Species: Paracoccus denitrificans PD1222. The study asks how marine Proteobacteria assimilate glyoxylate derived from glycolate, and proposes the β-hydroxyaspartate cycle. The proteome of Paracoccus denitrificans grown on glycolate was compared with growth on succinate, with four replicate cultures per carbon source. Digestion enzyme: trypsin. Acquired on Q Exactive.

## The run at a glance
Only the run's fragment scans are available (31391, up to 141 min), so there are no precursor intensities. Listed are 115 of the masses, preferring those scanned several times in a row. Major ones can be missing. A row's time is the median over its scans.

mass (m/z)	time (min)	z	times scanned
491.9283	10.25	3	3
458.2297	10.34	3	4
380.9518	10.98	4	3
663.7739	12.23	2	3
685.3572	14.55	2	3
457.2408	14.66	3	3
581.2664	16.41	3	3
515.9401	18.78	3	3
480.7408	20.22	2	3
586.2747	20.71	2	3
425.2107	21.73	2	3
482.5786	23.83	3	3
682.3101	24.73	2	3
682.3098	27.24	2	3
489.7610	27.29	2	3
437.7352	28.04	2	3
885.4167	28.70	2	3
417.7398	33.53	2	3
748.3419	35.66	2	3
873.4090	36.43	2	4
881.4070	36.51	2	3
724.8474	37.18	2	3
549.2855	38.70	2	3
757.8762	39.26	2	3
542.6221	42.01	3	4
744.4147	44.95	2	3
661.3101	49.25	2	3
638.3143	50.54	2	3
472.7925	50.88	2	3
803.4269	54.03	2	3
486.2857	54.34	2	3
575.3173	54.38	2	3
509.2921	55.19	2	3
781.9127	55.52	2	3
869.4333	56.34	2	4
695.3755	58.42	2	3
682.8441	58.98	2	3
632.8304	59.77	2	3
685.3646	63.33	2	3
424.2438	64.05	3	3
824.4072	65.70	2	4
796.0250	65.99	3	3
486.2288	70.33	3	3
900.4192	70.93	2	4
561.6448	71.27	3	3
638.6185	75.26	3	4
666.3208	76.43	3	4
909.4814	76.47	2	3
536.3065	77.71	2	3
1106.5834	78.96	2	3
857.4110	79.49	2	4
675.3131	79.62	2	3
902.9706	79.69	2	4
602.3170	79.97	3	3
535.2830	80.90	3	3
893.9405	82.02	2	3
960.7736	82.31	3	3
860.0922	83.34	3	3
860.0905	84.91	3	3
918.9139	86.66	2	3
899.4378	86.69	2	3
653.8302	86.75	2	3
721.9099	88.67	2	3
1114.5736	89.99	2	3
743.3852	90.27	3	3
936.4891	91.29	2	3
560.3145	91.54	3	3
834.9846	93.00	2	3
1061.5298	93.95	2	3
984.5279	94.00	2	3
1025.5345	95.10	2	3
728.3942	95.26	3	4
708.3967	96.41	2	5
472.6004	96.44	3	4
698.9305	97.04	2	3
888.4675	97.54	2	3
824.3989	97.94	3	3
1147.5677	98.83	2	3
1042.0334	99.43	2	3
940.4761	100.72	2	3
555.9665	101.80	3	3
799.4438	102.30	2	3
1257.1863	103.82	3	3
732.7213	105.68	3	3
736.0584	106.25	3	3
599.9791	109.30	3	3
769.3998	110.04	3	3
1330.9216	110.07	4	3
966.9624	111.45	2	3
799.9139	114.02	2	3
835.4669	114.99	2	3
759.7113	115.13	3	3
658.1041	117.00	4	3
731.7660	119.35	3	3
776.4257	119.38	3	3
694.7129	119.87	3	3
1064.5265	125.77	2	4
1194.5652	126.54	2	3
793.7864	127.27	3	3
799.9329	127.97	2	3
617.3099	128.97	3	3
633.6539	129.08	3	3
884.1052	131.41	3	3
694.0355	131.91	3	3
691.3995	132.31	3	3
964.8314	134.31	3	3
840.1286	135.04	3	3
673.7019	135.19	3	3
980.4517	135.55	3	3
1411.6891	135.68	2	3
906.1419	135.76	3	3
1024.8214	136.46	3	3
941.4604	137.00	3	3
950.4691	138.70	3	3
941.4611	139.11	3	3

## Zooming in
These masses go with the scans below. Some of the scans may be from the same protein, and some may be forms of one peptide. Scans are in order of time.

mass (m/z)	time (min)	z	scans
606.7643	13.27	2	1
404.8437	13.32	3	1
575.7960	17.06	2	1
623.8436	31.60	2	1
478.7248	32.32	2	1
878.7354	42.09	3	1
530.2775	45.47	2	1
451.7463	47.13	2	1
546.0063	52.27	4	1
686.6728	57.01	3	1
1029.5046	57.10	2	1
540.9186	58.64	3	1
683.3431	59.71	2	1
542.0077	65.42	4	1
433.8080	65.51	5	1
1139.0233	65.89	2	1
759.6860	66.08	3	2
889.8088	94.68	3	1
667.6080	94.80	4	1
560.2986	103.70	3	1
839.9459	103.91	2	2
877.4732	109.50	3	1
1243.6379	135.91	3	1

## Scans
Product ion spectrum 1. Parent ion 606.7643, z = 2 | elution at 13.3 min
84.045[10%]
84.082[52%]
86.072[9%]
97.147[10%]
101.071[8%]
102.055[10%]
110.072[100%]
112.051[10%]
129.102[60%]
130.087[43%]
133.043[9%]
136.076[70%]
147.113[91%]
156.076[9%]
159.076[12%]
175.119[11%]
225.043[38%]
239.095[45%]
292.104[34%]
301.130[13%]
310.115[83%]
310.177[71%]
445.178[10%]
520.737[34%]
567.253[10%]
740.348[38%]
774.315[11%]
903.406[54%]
Explained peaks: {"y1": 147.11, "y2": 310.18, "y6": 740.35, "y7": 903.41, "y8++": 520.74, "b3": 310.12, "y1-H2O": 129.10, "y1-NH3": 130.09, "b3-H2O": 292.10, "internal-HY": 301.13, "immonium E-H2O": 84.05, "immonium K-NH3": 84.08, "immonium E": 102.06, "immonium H": 110.07, "immonium Y": 136.08}
Assignment: GDHYTAEEYK
Probability: 0.99
Source protein: YjbH domain-containing protein (Pden_4134, A1B9K4)

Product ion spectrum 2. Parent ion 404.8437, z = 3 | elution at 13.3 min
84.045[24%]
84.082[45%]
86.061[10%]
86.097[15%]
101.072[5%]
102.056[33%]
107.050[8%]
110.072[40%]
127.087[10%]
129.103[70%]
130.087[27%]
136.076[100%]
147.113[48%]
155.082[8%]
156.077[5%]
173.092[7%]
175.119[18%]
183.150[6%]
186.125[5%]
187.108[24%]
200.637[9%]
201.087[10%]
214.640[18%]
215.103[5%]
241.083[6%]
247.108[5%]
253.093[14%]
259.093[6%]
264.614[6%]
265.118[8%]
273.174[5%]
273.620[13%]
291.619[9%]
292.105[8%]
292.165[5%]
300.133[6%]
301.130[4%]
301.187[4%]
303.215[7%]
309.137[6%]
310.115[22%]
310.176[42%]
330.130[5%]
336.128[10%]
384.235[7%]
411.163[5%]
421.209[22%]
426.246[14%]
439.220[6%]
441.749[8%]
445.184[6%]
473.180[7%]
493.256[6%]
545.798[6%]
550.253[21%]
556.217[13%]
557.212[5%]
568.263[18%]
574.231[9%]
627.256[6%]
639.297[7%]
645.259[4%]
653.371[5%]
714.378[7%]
The same neutral mass as scan 1, in a different charge state and at about the same time. Shared peaks include that scan's b3, y1 and y2.
Explained peaks: {"y1": 147.11, "y2": 310.18, "y3": 439.22, "y4": 568.26, "y5": 639.30, "b3": 310.12, "b4": 473.18, "b5": 574.23, "b6": 645.26, "y1-H2O": 129.10, "y1-NH3": 130.09, "y2-H2O": 292.17, "y3-H2O": 421.21, "y4-H2O": 550.25, "b3-H2O": 292.11, "b5-H2O": 556.22, "b6-H2O": 627.26, "a4": 445.18, "internal-TA-H2O": 155.08, "internal-TA": 173.09, "internal-AE": 201.09, "internal-EE-H2O": 241.08, "internal-YT-H2O": 247.11, "internal-DH": 253.09, "internal-EE": 259.09, "internal-YT": 265.12, "internal-HY": 301.13, "internal-AEE": 330.13, "immonium E-H2O": 84.05, "immonium K-NH3": 84.08, "immonium E": 102.06, "immonium H": 110.07, "immonium Y": 136.08}
Assignment: GDHYTAEEYK
Probability: 0.99
Source protein: YjbH domain-containing protein (Pden_4134, A1B9K4)

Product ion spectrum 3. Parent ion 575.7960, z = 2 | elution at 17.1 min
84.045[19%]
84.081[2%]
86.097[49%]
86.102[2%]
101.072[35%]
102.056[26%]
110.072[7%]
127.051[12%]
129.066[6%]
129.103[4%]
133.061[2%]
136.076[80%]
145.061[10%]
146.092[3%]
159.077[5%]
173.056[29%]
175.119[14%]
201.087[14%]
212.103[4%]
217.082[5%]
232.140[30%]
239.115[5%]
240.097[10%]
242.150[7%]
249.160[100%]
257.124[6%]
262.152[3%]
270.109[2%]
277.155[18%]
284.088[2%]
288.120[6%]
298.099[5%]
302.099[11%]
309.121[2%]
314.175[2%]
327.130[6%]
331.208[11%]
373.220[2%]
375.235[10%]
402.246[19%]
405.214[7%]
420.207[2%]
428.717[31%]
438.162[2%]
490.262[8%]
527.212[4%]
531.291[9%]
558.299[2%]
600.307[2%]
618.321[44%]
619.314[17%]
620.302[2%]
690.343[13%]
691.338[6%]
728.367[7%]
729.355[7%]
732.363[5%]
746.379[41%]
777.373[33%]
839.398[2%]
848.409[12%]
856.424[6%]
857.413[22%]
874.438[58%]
Explained peaks: {"y1": 175.12, "y2": 232.14, "y3": 331.21, "y4": 402.25, "y5": 531.29, "y6": 618.32, "y7": 746.38, "y8": 874.44, "b2": 277.16, "b3": 405.21, "b5": 620.30, "y6-H2O": 600.31, "y7-H2O": 728.37, "y7-NH3": 729.36, "y8-H2O": 856.42, "y8-NH3": 857.41, "y8-H2O++": 428.72, "a2": 249.16, "internal-EA": 201.09, "internal-SE": 217.08, "internal-IQ": 242.15, "internal-QQ": 257.12, "internal-SEA-H2O": 270.11, "internal-SEA": 288.12, "immonium E-H2O": 84.05, "immonium L/I": 86.10, "immonium Q": 101.07, "immonium E": 102.06, "immonium Y": 136.08}
Assignment: YIQQSEAVGR
Probability: 0.99
Source protein: YjbH domain-containing protein (Pden_4134, A1B9K4)
Looks chimeric with: GDEASAEDLSR, 2+, precursor 575.25. Ions: b2 173.06, y2 262.15, b3 302.10, y3 375.24, y4 490.26, y6 690.34, y7 777.37, y8 848.41

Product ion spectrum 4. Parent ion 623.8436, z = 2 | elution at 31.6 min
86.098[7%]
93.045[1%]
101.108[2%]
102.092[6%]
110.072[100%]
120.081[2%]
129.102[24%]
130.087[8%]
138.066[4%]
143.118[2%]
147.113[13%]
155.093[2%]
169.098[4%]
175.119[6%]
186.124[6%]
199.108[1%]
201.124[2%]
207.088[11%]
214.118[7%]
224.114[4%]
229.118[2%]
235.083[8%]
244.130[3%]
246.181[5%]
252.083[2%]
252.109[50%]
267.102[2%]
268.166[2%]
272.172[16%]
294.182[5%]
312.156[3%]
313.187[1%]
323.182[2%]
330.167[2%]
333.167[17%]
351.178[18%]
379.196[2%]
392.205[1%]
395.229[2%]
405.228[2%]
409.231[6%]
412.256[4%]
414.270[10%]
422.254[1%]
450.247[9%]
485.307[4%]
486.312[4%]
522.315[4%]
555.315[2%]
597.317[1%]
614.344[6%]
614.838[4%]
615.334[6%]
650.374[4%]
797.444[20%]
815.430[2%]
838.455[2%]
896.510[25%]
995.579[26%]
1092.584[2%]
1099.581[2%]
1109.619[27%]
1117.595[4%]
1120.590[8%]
Explained peaks: {"y1": 175.12, "y2": 272.17, "y3": 409.23, "y4": 522.32, "y5": 650.37, "y6": 797.44, "y7": 896.51, "y8": 995.58, "y9": 1109.62, "y9++": 555.32, "b2": 252.11, "b3": 351.18, "b4": 450.25, "b5": 597.32, "b7": 838.46, "y3-NH3": 392.21, "b2-NH3": 235.08, "b3-H2O": 333.17, "a2": 224.11, "a3": 323.18, "a4": 422.25, "precursor-H2O++": 614.84, "precursor-NH3++": 615.33, "internal-NV-CO": 186.12, "internal-NV": 214.12, "internal-NVV": 313.19, "immonium L/I": 86.10, "immonium H": 110.07, "immonium F": 120.08}
Assignment: HNVVFQLHPR
Probability: 0.99
Source protein: YjbH domain-containing protein (Pden_4134, A1B9K4)

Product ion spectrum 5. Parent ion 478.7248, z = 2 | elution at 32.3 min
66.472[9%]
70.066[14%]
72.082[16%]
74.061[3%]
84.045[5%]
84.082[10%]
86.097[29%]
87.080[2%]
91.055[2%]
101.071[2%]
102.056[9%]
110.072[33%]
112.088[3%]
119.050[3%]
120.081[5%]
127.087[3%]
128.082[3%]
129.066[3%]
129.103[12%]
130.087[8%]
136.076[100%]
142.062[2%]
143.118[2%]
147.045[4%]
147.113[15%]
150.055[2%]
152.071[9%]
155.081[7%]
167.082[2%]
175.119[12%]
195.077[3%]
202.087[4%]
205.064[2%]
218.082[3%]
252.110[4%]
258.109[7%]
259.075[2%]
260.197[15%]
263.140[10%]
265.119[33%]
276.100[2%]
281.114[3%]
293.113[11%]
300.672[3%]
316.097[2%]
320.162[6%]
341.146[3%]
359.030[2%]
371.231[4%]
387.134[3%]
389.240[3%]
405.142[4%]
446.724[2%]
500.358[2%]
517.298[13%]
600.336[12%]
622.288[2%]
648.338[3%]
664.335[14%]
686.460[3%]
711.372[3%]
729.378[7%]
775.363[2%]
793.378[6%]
Explained peaks: {"y1": 147.11, "y2": 260.20, "y3": 389.24, "y5": 517.30, "y6": 664.34, "y7": 793.38, "b2": 293.11, "y1-H2O": 129.10, "y1-NH3": 130.09, "y3-H2O": 371.23, "y6-CH4SO": 600.34, "y7-CH4SO": 729.38, "y7-H2O": 775.36, "a2": 265.12, "precursor-CH4SO++": 446.72, "internal-GA-CO": 101.07, "internal-GA": 129.07, "internal-M[Oxidation]G": 205.06, "internal-GAE": 258.11, "internal-M[Oxidation]GA": 276.10, "internal-EM[Oxidation]GA": 405.14, "immonium E-H2O": 84.05, "immonium K-NH3": 84.08, "immonium L/I": 86.10, "immonium E": 102.06, "immonium Y": 136.08}
Assignment: YEM[Oxidation]GAELK
Probability: 0.99
Source protein: YjbH domain-containing protein (Pden_4134, A1B9K4)

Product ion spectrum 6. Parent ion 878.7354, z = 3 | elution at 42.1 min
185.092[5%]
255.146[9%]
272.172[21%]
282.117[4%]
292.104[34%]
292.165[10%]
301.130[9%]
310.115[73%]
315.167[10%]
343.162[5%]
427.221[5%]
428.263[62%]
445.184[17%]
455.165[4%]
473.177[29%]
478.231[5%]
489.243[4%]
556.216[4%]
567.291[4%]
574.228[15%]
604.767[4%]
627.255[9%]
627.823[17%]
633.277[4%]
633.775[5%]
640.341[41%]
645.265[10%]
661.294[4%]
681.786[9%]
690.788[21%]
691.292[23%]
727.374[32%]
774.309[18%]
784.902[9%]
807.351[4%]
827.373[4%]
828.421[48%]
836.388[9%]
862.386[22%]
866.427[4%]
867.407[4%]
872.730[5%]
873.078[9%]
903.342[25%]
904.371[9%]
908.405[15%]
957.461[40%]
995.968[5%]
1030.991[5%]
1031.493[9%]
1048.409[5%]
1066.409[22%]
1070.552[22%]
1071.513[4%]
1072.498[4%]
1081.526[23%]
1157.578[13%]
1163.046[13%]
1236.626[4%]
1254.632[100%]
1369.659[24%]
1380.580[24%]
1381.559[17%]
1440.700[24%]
Against scan 2, the neutral mass is about 1421.68 Da heavier. Recurring here: scan 2's b3, b4, b5 and b6.
Explained peaks: {"y2": 272.17, "y4": 428.26, "y6": 640.34, "y7": 727.37, "y8": 828.42, "y9": 957.46, "y10": 1070.55, "y11": 1157.58, "y12": 1254.63, "y12++": 627.82, "y13": 1369.66, "y14": 1440.70, "y15++": 784.90, "y16++": 866.43, "y19++": 1030.99, "y20++": 1081.53, "y21++": 1163.05, "b3": 310.12, "b4": 473.18, "b5": 574.23, "b6": 645.27, "b7": 774.31, "b8": 903.34, "b9": 1066.41, "b11++": 633.28, "b12": 1380.58, "b12++": 690.79, "y2-NH3": 255.15, "y12-H2O": 1236.63, "y20-H2O++": 1072.50, "b3-H2O": 292.10, "b4-H2O": 455.17, "b5-H2O": 556.22, "b6-H2O": 627.26, "b9-H2O": 1048.41, "b12-H2O++": 681.79, "a3": 282.12, "a4": 445.18, "precursor-H2O+++": 872.73, "internal-PS": 185.09, "internal-YK": 292.17, "internal-HY": 301.13, "internal-KAD": 315.17, "internal-PSLE": 427.22, "internal-YKAD": 478.23, "b11++ isotope": 633.78, "b12++ isotope": 691.29, "y19++ isotope": 1031.49}
Assignment: GDHYTAEEYKADPSLETSPDGVPR
Probability: 0.99
Source protein: YjbH domain-containing protein (Pden_4134, A1B9K4)

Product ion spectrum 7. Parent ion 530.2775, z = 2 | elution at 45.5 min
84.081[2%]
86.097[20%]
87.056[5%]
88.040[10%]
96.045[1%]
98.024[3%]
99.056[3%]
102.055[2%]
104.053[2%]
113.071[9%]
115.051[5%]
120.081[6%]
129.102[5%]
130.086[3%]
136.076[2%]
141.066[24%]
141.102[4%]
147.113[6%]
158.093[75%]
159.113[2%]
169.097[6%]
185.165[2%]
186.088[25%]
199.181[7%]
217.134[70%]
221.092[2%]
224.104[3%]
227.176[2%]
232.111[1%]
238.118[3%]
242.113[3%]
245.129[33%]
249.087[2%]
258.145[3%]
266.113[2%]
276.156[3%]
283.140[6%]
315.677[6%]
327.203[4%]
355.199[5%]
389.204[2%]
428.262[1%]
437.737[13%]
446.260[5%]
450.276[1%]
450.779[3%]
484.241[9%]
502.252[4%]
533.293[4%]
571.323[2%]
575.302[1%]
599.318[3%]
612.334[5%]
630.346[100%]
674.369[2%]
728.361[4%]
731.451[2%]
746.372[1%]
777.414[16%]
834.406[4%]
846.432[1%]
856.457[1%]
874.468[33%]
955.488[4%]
Explained peaks: {"y1": 147.11, "y2": 276.16, "y4": 446.26, "y5": 533.29, "y6": 630.35, "y6++": 315.68, "y7": 777.41, "y8": 874.47, "y8++": 437.74, "b2": 186.09, "b3": 283.14, "y1-H2O": 129.10, "y1-NH3": 130.09, "y2-H2O": 258.15, "y6-H2O": 612.33, "y8-H2O": 856.46, "b3-NH3": 266.11, "a1": 87.06, "a2": 158.09, "internal-AP-CO": 141.10, "internal-AP": 169.10, "internal-PF-CO": 217.13, "internal-PSG-H2O": 224.10, "internal-PSG": 242.11, "internal-PF": 245.13, "internal-PSGL": 355.20, "internal-PSGLE": 484.24, "internal-PFPSGL": 599.32, "immonium K-NH3": 84.08, "immonium L/I": 86.10, "immonium E": 102.06, "immonium F": 120.08}
Assignment: NAPFPSGLEK
Probability: 0.99
Source protein: YjbH domain-containing protein (Pden_4134, A1B9K4)

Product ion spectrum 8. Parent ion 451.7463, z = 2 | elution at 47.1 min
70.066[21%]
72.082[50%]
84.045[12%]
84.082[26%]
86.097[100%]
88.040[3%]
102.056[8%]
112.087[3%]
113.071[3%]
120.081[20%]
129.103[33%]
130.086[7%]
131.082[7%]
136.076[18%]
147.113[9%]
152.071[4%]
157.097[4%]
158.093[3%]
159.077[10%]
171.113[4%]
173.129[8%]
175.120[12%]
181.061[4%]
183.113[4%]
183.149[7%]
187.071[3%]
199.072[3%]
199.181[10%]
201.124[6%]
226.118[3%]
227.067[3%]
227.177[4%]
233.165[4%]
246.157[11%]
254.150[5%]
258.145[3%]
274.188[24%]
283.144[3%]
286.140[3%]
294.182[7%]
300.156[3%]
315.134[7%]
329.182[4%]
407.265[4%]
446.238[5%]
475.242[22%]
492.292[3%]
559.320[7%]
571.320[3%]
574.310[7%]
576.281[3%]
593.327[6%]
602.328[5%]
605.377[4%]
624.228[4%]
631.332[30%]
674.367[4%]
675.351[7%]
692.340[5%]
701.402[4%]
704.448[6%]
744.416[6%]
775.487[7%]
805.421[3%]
Explained peaks: {"y1": 175.12, "y4": 475.24, "y5": 574.31, "y6": 631.33, "y7": 744.42, "b2": 159.08, "b4": 329.18, "y1-NH3": 158.09, "b3-H2O": 254.15, "a2": 131.08, "internal-GV-CO": 129.10, "internal-GV": 157.10, "internal-LG": 171.11, "internal-SL-CO": 173.13, "internal-SL-H2O": 183.11, "internal-SL": 201.12, "internal-SLG": 258.15, "immonium V": 72.08, "immonium L/I": 86.10, "immonium R-NH3": 112.09}
Assignment: ASLGVGWGR
Probability: 0.99
Source protein: YjbH domain-containing protein (Pden_4134, A1B9K4)
Looks chimeric with: KAVLLGFR, 2+, precursor 452.29. Ions: y4 492.29, y5 605.38, y6 704.45, y7 775.49

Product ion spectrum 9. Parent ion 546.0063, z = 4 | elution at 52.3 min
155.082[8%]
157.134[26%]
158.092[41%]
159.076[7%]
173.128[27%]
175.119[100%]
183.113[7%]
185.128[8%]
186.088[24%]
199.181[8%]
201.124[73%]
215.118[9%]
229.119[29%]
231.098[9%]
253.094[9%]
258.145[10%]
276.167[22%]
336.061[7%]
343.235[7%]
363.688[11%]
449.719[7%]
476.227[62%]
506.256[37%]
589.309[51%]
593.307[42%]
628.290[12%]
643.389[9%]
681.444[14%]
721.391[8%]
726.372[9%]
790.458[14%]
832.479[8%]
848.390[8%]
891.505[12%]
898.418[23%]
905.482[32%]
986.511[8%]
Explained peaks: {"y1": 175.12, "y3": 476.23, "y4": 589.31, "y5": 726.37, "y5++": 363.69, "y7": 898.42, "y8++": 506.26, "y10++": 628.29, "b2": 229.12, "y1-NH3": 158.09, "a2": 201.12, "a3": 258.15, "internal-DH": 253.09}
Assignment: VEGM[Oxidation]KDHIEDLGDHIWDR
Probability: 0.90
Source protein: YjbH domain-containing protein (Pden_4134, A1B9K4)

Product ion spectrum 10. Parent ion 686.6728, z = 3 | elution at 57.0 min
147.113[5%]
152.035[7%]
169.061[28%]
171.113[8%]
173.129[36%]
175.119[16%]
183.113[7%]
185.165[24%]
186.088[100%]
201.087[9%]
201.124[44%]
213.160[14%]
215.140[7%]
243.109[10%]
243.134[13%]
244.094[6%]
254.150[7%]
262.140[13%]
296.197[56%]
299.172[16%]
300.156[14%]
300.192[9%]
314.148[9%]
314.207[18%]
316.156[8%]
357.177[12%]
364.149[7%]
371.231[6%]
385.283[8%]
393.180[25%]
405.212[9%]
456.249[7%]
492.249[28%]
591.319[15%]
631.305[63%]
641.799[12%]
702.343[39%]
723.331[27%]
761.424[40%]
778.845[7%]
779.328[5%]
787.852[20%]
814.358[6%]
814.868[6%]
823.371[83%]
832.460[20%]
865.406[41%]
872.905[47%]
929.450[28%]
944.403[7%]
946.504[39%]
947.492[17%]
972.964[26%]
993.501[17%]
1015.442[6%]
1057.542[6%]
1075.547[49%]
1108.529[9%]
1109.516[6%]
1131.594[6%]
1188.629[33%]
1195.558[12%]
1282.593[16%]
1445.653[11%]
Explained peaks: {"y1": 175.12, "y3": 405.21, "y5": 631.31, "y5++": 316.16, "y6": 702.34, "y7": 865.41, "y8": 993.50, "y9": 1108.53, "y10": 1195.56, "y11": 1282.59, "y11++": 641.80, "y12": 1445.65, "y12++": 723.33, "y13++": 787.85, "y14++": 823.37, "y15++": 872.91, "y16++": 929.45, "y17++": 972.96, "b2": 201.12, "b3": 314.21, "y13-H2O++": 778.85, "b2-H2O": 183.11, "b3-H2O": 296.20, "a2": 173.13, "internal-VA": 171.11, "internal-LV-CO": 185.17, "internal-AE": 201.09, "internal-LV": 213.16, "internal-VAE": 300.16, "internal-SLV": 300.19, "internal-AEY": 364.15, "internal-SLVA": 371.23}
Assignment: LSLVAEYSSDKYAPETER
Probability: 0.99
Source protein: YjbH domain-containing protein (Pden_4134, A1B9K4)
Looks chimeric with: GQIENAGLVVMDK, 2+, precursor 687.36. Ions: y1 147.11, b2 186.09, y2 262.14, b3 299.17, y3 393.18, y4 492.25, y5 591.32, y7 761.42, y8 832.46, y9 946.50, y10 1075.55, y11 1188.63

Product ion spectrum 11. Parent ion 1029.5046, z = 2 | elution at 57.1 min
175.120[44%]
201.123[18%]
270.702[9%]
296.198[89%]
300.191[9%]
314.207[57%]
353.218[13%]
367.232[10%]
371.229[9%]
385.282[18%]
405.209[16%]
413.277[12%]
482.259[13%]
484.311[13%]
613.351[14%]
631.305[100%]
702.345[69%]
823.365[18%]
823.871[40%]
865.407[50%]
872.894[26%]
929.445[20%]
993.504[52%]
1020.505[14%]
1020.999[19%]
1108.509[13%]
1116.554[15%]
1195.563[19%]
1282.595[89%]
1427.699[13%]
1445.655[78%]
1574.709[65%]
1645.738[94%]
Same neutral mass as scan 10, in a different charge state and at about the same time. Recurring here: that scan's y8, y9, y10, y11, y12, y14++, y15++ and y16++.
Explained peaks: {"y1": 175.12, "y3": 405.21, "y5": 631.31, "y6": 702.35, "y7": 865.41, "y8": 993.50, "y9": 1108.51, "y10": 1195.56, "y11": 1282.60, "y12": 1445.66, "y13": 1574.71, "y14": 1645.74, "y14++": 823.37, "y15++": 872.89, "y16++": 929.45, "b2": 201.12, "b3": 314.21, "b4": 413.28, "b5": 484.31, "b6": 613.35, "b13": 1427.70, "b3-H2O": 296.20, "a4": 385.28, "precursor-H2O++": 1020.51, "precursor-NH3++": 1021.00, "internal-SLV": 300.19, "internal-SLVA": 371.23}
Assignment: LSLVAEYSSDKYAPETER
Probability: 0.99
Source protein: YjbH domain-containing protein (Pden_4134, A1B9K4)

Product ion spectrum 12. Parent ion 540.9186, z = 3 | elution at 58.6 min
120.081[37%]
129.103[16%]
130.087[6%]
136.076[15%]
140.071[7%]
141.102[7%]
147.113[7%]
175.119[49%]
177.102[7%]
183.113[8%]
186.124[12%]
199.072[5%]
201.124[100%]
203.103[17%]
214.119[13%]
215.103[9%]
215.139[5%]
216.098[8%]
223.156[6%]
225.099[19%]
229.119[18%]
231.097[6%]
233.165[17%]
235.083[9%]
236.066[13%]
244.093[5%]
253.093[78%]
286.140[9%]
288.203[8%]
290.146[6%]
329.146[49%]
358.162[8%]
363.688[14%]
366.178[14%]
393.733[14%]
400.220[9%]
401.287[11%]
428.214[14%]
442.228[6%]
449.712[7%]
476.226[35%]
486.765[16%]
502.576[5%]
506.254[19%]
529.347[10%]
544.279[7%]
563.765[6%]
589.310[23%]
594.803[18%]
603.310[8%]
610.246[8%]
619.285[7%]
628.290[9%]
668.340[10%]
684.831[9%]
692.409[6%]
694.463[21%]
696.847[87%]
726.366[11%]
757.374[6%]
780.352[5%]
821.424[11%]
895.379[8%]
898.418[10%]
Compared with scan 9, the neutral mass is about 560.26 Da lighter. Shared peaks include scan 9's y1, y3, y4, y5, y5++, y7, y8++ and y10++.
Explained peaks: {"y1": 175.12, "y2": 290.15, "y3": 476.23, "y4": 589.31, "y5": 726.37, "y5++": 363.69, "y7": 898.42, "y7++": 449.71, "y8++": 506.25, "y9++": 563.77, "y10++": 628.29, "y11++": 684.83, "y12+++": 502.58, "b2": 253.09, "b3": 366.18, "b5": 610.25, "b7": 780.35, "b8": 895.38, "y10-H2O++": 619.29, "b2-H2O": 235.08, "a2": 225.10, "internal-DLG": 286.14, "internal-IED": 358.16}
Assignment: DHIEDLGDHIWDR
Probability: 0.99
Source protein: YjbH domain-containing protein (Pden_4134, A1B9K4)

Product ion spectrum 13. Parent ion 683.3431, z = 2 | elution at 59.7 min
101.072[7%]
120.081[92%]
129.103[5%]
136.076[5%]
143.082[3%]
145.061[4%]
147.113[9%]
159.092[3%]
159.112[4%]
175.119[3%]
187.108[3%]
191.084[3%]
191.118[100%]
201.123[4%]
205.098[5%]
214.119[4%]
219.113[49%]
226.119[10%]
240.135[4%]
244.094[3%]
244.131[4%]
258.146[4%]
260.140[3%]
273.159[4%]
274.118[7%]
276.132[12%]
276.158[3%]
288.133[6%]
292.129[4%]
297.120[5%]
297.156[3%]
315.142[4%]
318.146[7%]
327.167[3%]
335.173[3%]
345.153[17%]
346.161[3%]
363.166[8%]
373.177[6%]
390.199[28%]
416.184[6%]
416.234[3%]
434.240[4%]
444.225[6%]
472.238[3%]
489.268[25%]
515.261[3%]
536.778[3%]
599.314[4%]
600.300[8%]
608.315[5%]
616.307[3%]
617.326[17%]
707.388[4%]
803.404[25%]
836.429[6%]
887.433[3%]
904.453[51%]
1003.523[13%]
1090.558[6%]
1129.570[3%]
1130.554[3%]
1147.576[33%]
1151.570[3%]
Explained peaks: {"y1": 147.11, "y2": 276.16, "y3": 390.20, "y4": 489.27, "y5": 617.33, "y6": 803.40, "y7": 904.45, "y8": 1003.52, "y9": 1090.56, "y10": 1147.58, "b2": 219.11, "b3": 276.13, "b4": 363.17, "y1-H2O": 129.10, "y2-H2O": 258.15, "y4-NH3": 472.24, "y5-H2O": 599.31, "y5-NH3": 600.30, "y7-NH3": 887.43, "y9-H2O++": 536.78, "y10-H2O": 1129.57, "y10-NH3": 1130.55, "b4-H2O": 345.15, "b5-H2O": 444.23, "a2": 191.12, "a4": 335.17, "internal-GS": 145.06, "internal-SV-CO": 159.11, "internal-SV": 187.11, "internal-VT": 201.12, "internal-FG": 205.10, "internal-GSV-H2O": 226.12, "internal-NE": 244.09, "internal-GSV": 244.13, "internal-TW-CO": 260.14, "internal-FGS-H2O": 274.12, "internal-TW": 288.13, "internal-FGS": 292.13, "internal-VTWQ": 515.26, "immonium Q": 101.07, "immonium F": 120.08, "immonium W": 159.09}
Assignment: AFGSVTWQVNEK
Probability: 0.99
Source protein: YjbH domain-containing protein (Pden_4134, A1B9K4)
Looks chimeric with: VNDSIEVFAGASR, 2+, precursor 682.84. Ions: y1 175.12, b2 214.12, y6 608.32, y7 707.39, y8 836.43, y11 1151.57

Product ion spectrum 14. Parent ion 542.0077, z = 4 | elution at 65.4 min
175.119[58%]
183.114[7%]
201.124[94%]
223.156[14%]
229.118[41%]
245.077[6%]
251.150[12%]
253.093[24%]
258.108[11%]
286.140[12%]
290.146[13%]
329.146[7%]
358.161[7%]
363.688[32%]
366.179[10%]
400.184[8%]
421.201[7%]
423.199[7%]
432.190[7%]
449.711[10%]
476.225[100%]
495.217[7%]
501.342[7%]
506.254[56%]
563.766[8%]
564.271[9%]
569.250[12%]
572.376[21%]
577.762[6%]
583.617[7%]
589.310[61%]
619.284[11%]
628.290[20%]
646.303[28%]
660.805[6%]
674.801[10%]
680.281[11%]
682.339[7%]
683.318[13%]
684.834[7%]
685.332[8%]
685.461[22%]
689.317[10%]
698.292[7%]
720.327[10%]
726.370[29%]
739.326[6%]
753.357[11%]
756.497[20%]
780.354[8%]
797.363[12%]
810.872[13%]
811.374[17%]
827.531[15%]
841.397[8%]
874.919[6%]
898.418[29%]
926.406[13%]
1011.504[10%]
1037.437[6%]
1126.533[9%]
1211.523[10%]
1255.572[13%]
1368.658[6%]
Relative to scan 9, this peptide measures about 15.99 Da lighter. Recurring here: scan 9's y1, y3, y4, y5, y5++, y7, y8++ and y10++.
Explained peaks: {"y1": 175.12, "y2": 290.15, "y3": 476.23, "y4": 589.31, "y5": 726.37, "y5++": 363.69, "y6": 841.40, "y6++": 421.20, "y7": 898.42, "y7++": 449.71, "y8": 1011.50, "y8++": 506.25, "y9": 1126.53, "y9++": 563.77, "y10": 1255.57, "y10++": 628.29, "y11": 1368.66, "y11++": 684.83, "y12++": 753.36, "y13++": 810.87, "y14++": 874.92, "y14+++": 583.62, "y16+++": 646.30, "y17+++": 689.32, "b2": 229.12, "b3": 286.14, "b7": 797.36, "b10++": 577.76, "b13++": 720.33, "y10-H2O++": 619.28, "b10-NH3++": 569.25, "a2": 201.12, "internal-HI-CO": 223.16, "internal-ED": 245.08, "internal-HI": 251.15, "internal-DH": 253.09, "internal-IED": 358.16, "internal-DHI": 366.18, "internal-LGDH": 423.20, "internal-GMKD": 432.19, "internal-DHIE": 495.22, "y9++ isotope": 564.27, "y11++ isotope": 685.33, "y13++ isotope": 811.37}
Assignment: VEGMKDHIEDLGDHIWDR
Probability: 0.99
Source protein: YjbH domain-containing protein (Pden_4134, A1B9K4)
Looks chimeric with: GAEAALAAAIVK, 2+, precursor 542.82. Ions: b3 258.11, b4 329.15, b5 400.18, y5 501.34, y6 572.38, y7 685.46, y8 756.50, y9 827.53

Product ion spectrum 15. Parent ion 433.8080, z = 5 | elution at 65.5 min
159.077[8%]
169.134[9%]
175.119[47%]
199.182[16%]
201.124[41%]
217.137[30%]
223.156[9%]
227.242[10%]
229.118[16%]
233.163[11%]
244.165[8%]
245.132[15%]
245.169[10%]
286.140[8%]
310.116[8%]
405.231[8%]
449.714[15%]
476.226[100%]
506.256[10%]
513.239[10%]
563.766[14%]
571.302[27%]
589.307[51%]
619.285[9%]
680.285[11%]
The same neutral mass as scan 14, at another charge and at about the same time. Recurring here: scan 14's b2, b3, y1, y3, y4, y7++, y8++ and y9++.
Explained peaks: {"y1": 175.12, "y3": 476.23, "y4": 589.31, "y7++": 449.71, "y8++": 506.26, "y9++": 563.77, "b2": 229.12, "b3": 286.14, "y4-H2O": 571.30, "y10-H2O++": 619.29, "a2": 201.12, "internal-GDH": 310.12}
Assignment: VEGMKDHIEDLGDHIWDR
Probability: 0.90
Source protein: YjbH domain-containing protein (Pden_4134, A1B9K4)

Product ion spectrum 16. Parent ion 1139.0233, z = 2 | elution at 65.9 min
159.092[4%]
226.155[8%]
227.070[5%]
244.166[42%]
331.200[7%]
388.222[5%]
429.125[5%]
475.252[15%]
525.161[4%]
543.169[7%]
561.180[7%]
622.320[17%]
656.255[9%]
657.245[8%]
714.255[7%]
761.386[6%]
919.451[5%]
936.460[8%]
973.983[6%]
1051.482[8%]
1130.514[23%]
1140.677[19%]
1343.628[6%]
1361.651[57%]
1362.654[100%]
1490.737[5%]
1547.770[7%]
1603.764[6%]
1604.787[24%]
Explained peaks: {"y2": 244.17, "y3": 331.20, "y4": 388.22, "y5": 475.25, "y6": 622.32, "y8": 936.46, "y9": 1051.48, "y12": 1361.65, "b5": 561.18, "y2-H2O": 226.16, "b4-H2O": 429.13, "b5-H2O": 543.17, "b6-H2O": 656.26, "b7-NH3": 714.26, "precursor-NH3++": 1130.51, "immonium W": 159.09}
Assignment: ESDDNLGGKPNVDQWFSGSPK
Probability: 0.99
Source protein: YjbH domain-containing protein (Pden_4134, A1B9K4)

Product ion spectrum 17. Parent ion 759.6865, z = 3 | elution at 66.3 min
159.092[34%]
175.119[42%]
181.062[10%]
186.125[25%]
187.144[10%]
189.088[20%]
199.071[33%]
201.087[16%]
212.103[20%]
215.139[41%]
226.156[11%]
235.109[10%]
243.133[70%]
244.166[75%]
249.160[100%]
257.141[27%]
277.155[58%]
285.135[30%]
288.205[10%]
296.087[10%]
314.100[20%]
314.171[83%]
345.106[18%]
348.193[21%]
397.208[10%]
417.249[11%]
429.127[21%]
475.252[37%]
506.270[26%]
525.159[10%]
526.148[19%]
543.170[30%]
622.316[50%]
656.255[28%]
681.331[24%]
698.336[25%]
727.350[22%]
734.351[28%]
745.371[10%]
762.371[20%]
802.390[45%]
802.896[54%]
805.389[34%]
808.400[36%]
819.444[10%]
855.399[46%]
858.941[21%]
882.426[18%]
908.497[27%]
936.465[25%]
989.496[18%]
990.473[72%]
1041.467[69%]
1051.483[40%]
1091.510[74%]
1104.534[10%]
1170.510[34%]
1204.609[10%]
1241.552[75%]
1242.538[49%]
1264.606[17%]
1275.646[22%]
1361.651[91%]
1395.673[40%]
The same neutral mass as scan 16, in a different charge state and at about the same time. Shared peaks include that scan's y2, y5, y6, y8, y9 and y12.
Explained peaks: {"y2": 244.17, "y5": 475.25, "y6": 622.32, "y7": 808.40, "y8": 936.47, "y9": 1051.48, "y11": 1264.61, "y12": 1361.65, "y12++": 681.33, "y13++": 745.37, "y15++": 802.39, "y16++": 858.94, "y2-H2O": 226.16, "y3-NH3": 314.17, "b2-H2O": 199.07, "b3-H2O": 314.10, "b4-H2O": 429.13, "b5-H2O": 543.17, "b6-H2O": 656.26, "a2": 189.09, "internal-DDN": 345.11, "immonium W": 159.09, "y15++ isotope": 802.90}
Assignment: ESDDNLGGKPNVDQWFSGSPK
Probability: 0.99
Source protein: YjbH domain-containing protein (Pden_4134, A1B9K4)

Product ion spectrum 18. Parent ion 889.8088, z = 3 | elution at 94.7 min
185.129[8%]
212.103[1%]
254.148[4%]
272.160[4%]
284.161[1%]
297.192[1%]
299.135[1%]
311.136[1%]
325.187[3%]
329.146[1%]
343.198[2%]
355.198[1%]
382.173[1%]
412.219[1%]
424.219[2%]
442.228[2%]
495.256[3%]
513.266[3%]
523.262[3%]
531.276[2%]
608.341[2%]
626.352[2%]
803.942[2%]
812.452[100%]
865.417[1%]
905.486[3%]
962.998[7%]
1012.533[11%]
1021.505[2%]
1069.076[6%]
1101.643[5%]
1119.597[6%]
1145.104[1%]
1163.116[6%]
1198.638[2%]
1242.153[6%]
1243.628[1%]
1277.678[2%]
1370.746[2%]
Explained peaks: {"y10": 1101.64, "y13": 1370.75, "y15++": 812.45, "y17++": 905.49, "y18++": 963.00, "y19++": 1012.53, "y20++": 1069.08, "y21++": 1119.60, "y22++": 1163.12, "y24++": 1242.15, "y25++": 1277.68, "b2": 185.13, "b3": 272.16, "b4": 343.20, "b6": 531.28, "b24++": 1198.64, "y15-NH3++": 803.94, "b3-H2O": 254.15, "b4-H2O": 325.19, "b5-H2O": 412.22, "b6-H2O": 513.27, "b7-H2O": 626.35, "internal-PRPGD": 523.26}
Assignment: IASASTLVDADPRPGDLVATQGLFPR
Probability: 0.99
Source protein: YjbH domain-containing protein (Pden_4134, A1B9K4)

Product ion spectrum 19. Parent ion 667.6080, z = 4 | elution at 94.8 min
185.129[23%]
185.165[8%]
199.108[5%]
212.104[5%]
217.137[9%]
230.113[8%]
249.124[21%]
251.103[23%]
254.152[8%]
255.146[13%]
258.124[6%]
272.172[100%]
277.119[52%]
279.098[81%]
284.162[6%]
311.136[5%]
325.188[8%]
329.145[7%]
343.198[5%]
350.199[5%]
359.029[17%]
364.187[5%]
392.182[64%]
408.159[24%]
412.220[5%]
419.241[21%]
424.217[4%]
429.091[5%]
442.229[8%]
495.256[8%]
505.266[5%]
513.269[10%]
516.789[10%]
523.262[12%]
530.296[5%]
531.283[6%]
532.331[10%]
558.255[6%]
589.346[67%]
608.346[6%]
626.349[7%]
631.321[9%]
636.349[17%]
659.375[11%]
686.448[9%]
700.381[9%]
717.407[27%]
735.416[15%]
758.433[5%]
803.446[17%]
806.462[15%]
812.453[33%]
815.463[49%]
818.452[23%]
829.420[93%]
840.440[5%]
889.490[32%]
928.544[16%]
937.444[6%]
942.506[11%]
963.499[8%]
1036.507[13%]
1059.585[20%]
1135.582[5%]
The same neutral mass as scan 18, at another charge and at about the same time. Shared peaks include scan 18's b2, b4, b6 and y15++.
Explained peaks: {"y2": 272.17, "y3": 419.24, "y4": 532.33, "y5": 589.35, "y6": 717.41, "y7": 818.45, "y8": 889.49, "y15++": 812.45, "b2": 185.13, "b4": 343.20, "b6": 531.28, "b17++": 840.44, "y2-NH3": 255.15, "y6-NH3": 700.38, "y15-H2O++": 803.45, "b3-H2O": 254.15, "b4-H2O": 325.19, "b5-H2O": 412.22, "b6-H2O": 513.27, "b7-H2O": 626.35, "internal-ASA-H2O": 212.10, "internal-ASA": 230.11, "internal-PRPGD": 523.26, "internal-PRPGDL": 636.35}
Assignment: IASASTLVDADPRPGDLVATQGLFPR
Probability: 0.90
Source protein: YjbH domain-containing protein (Pden_4134, A1B9K4)
Looks chimeric with: DYIIPTPFDPR, 2+, precursor 667.34. Ions: b2 279.10, b3 392.18, b4 505.27, y5 631.32, y7 829.42, y8 942.51

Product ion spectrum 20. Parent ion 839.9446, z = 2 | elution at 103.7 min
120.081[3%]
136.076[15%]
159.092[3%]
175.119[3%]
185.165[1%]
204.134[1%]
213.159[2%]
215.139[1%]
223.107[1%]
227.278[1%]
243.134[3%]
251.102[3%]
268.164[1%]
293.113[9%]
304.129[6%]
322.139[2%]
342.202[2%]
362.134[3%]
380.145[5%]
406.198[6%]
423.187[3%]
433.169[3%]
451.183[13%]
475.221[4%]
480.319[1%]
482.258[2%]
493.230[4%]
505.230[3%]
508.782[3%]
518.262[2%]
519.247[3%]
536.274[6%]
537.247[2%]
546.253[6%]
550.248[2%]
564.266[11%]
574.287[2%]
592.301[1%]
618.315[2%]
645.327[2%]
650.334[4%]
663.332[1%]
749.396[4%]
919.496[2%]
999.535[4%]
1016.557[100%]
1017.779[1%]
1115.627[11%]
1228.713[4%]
Explained peaks: {"y1": 175.12, "y5": 537.25, "y6": 650.33, "y7": 749.40, "y9": 919.50, "y10": 1016.56, "y10++": 508.78, "y11": 1115.63, "y12": 1228.71, "b3": 322.14, "b4": 451.18, "b5": 564.27, "b6": 663.33, "y10-NH3": 999.54, "b3-H2O": 304.13, "b4-H2O": 433.17, "b5-H2O": 546.25, "b6-H2O": 645.33, "a4": 423.19, "a5": 536.27, "internal-LV-CO": 185.17, "internal-LV": 213.16, "internal-EL-CO": 215.14, "internal-SY-CO": 223.11, "internal-EL": 243.13, "internal-SY": 251.10, "internal-PGL": 268.16, "internal-YE": 293.11, "internal-ELV": 342.20, "internal-SYE-H2O": 362.13, "internal-SYE": 380.15, "internal-YEL": 406.20, "internal-PGLVL": 480.32, "internal-SYEL": 493.23, "immonium Y": 136.08}
Assignment: ASYELVPGLVLSGSMR
Probability: 0.99
Source protein: YjbH domain-containing protein (Pden_4134, A1B9K4)

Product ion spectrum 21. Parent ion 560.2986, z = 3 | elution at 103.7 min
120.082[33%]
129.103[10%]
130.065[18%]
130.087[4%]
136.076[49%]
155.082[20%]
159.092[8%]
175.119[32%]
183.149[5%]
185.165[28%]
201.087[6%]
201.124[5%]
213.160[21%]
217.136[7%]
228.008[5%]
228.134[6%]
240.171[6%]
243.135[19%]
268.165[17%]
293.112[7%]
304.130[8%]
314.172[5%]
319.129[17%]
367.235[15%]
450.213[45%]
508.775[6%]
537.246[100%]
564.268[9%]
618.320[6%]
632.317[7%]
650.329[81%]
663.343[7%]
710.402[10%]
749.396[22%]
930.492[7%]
The same neutral mass as scan 20, at another charge and at about the same time. The peaks in common include scan 20's b5, b6, y1, y5, y6 and y7.
Explained peaks: {"y1": 175.12, "y4": 450.21, "y5": 537.25, "y6": 650.33, "y7": 749.40, "b5": 564.27, "b6": 663.34, "b9": 930.49, "y6-H2O": 632.32, "b3-H2O": 304.13, "internal-PG": 155.08, "internal-LV-CO": 185.17, "internal-LS": 201.12, "internal-LV": 213.16, "internal-EL": 243.14, "internal-PGL": 268.17, "internal-YE": 293.11, "internal-LVPG": 367.24, "immonium Y": 136.08}
Assignment: ASYELVPGLVLSGSMR
Probability: 0.90
Source protein: YjbH domain-containing protein (Pden_4134, A1B9K4)

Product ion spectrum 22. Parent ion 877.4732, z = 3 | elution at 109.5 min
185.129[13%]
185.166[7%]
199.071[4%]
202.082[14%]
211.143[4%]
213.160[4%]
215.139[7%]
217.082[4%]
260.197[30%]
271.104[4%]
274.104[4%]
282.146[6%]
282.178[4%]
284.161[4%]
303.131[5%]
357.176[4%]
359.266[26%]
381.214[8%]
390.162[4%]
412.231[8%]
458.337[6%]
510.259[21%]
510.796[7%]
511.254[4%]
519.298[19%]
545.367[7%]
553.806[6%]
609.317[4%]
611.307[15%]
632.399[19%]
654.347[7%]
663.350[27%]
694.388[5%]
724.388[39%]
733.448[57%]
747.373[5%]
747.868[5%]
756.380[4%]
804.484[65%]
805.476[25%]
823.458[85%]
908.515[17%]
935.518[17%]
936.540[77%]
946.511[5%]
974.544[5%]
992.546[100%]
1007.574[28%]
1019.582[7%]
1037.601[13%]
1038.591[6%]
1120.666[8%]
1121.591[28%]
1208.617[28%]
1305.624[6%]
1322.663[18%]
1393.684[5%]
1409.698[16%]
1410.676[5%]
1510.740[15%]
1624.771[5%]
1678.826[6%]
Explained peaks: {"y2": 260.20, "y3": 359.27, "y4": 458.34, "y5": 545.37, "y6": 632.40, "y7": 733.45, "y8": 804.48, "y9": 935.52, "y10": 992.55, "y11": 1121.59, "y12": 1208.62, "y13": 1322.66, "y14": 1409.70, "y15": 1510.74, "b2": 185.13, "b3": 282.18, "b7": 694.39, "b9": 908.52, "b10": 1007.57, "b11": 1120.67, "y10-H2O": 974.54, "y13-NH3": 1305.62, "y15-NH3++": 747.37, "internal-LV-CO": 185.17, "internal-SE-H2O": 199.07, "internal-SN": 202.08, "internal-LP": 211.14, "internal-LV": 213.16, "internal-TL": 215.14, "internal-SE": 217.08, "internal-SEG": 274.10, "internal-PPS": 282.15, "internal-PSV": 284.16, "internal-TSN": 303.13, "internal-PPSV": 381.21, "internal-TSNS": 390.16, "internal-PPSVE": 510.26, "internal-PPSVET": 611.31, "y15-NH3++ isotope": 747.87}
Assignment: ALPPSVETLVITSNSEGMATSSVVLK
Probability: 0.99
Source protein: YjbH domain-containing protein (Pden_4134, A1B9K4)

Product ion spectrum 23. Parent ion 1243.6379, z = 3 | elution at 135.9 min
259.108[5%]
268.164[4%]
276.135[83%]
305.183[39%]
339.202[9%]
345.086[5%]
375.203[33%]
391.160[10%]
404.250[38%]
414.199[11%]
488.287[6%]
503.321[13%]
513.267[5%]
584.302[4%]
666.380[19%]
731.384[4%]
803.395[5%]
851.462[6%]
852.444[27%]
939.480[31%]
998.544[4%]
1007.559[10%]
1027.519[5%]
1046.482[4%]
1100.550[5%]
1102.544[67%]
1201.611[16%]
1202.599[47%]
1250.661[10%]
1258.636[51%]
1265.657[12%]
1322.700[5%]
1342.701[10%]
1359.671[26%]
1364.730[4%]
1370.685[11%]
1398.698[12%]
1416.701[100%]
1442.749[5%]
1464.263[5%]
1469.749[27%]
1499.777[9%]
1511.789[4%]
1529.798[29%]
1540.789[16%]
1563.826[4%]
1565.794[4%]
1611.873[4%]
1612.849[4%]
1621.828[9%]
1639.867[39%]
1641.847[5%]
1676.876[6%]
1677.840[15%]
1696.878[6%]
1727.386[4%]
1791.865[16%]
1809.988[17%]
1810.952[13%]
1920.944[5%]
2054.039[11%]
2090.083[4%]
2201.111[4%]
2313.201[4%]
Explained peaks: {"y3": 305.18, "y4": 404.25, "y5": 503.32, "y6": 666.38, "y8": 852.44, "y9": 939.48, "y10": 1102.54, "y11": 1201.61, "y12": 1258.64, "y13": 1359.67, "y14": 1416.70, "y15": 1529.80, "y16": 1676.88, "y17": 1791.87, "y20": 2090.08, "y30++": 1563.83, "y32++": 1677.84, "y33++": 1727.39, "b2": 276.14, "b3": 375.20, "b4": 488.29, "b7": 803.40, "b9": 1046.48, "b10": 1202.60, "b12": 1370.69, "b13": 1469.75, "b14": 1540.79, "b15": 1639.87, "b16": 1696.88, "b17": 1809.99, "b20++": 1100.55, "b21": 2313.20, "y14-H2O": 1398.70, "y15-H2O": 1511.79, "b2-NH3": 259.11, "b15-H2O": 1621.83, "a15": 1611.87, "internal-PAV": 268.16, "internal-PAVA": 339.20, "internal-QDF": 391.16, "internal-GLQD": 414.20}
Assignment: FQVLDEAGWRPAVAVGLQDFLGTGVYSGEYVVASK
Probability: 0.99
Source protein: YjbH domain-containing protein (Pden_4134, A1B9K4)

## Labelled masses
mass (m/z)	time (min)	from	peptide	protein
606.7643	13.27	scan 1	GDHYTAEEYK	YjbH domain-containing protein (A1B9K4)
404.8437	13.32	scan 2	GDHYTAEEYK	YjbH domain-containing protein (A1B9K4)
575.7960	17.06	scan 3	YIQQSEAVGR	YjbH domain-containing protein (A1B9K4)
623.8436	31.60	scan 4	HNVVFQLHPR	YjbH domain-containing protein (A1B9K4)
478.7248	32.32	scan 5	YEM[Oxidation]GAELK	YjbH domain-containing protein (A1B9K4)
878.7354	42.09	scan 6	GDHYTAEEYKADPSLETSPDGVPR	YjbH domain-containing protein (A1B9K4)
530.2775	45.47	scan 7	NAPFPSGLEK	YjbH domain-containing protein (A1B9K4)
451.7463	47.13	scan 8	ASLGVGWGR	YjbH domain-containing protein (A1B9K4)
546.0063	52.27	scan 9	VEGM[Oxidation]KDHIEDLGDHIWDR	YjbH domain-containing protein (A1B9K4)
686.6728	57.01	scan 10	LSLVAEYSSDKYAPETER	YjbH domain-containing protein (A1B9K4)
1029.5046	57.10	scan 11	LSLVAEYSSDKYAPETER	YjbH domain-containing protein (A1B9K4)
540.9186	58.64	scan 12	DHIEDLGDHIWDR	YjbH domain-containing protein (A1B9K4)
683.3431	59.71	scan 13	AFGSVTWQVNEK	YjbH domain-containing protein (A1B9K4)
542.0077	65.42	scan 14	VEGMKDHIEDLGDHIWDR	YjbH domain-containing protein (A1B9K4)
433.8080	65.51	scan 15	VEGMKDHIEDLGDHIWDR	YjbH domain-containing protein (A1B9K4)
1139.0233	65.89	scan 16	ESDDNLGGKPNVDQWFSGSPK	YjbH domain-containing protein (A1B9K4)
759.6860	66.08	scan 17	ESDDNLGGKPNVDQWFSGSPK	YjbH domain-containing protein (A1B9K4)
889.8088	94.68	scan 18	IASASTLVDADPRPGDLVATQGLFPR	YjbH domain-containing protein (A1B9K4)
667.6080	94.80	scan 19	IASASTLVDADPRPGDLVATQGLFPR	YjbH domain-containing protein (A1B9K4)
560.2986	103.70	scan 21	ASYELVPGLVLSGSMR	YjbH domain-containing protein (A1B9K4)
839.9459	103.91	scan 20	ASYELVPGLVLSGSMR	YjbH domain-containing protein (A1B9K4)
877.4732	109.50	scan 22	ALPPSVETLVITSNSEGMATSSVVLK	YjbH domain-containing protein (A1B9K4)
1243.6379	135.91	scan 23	FQVLDEAGWRPAVAVGLQDFLGTGVYSGEYVVASK	YjbH domain-containing protein (A1B9K4)

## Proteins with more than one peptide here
- Scans 1, 2, 3, 4, 5, 6, 7, 8, 9, 10, 11, 12, 13, 14, 15, 16, 17, 18, 19, 20, 21, 22 and 23: 16 peptides of YjbH domain-containing protein (Pden_4134, A1B9K4). These scans cover residues 74-83, 93-110, 116-150, 158-166, 173-223, 269-278, 344-353, 361-386, 401-426, 448-471 and 495-518 of its 731 residues.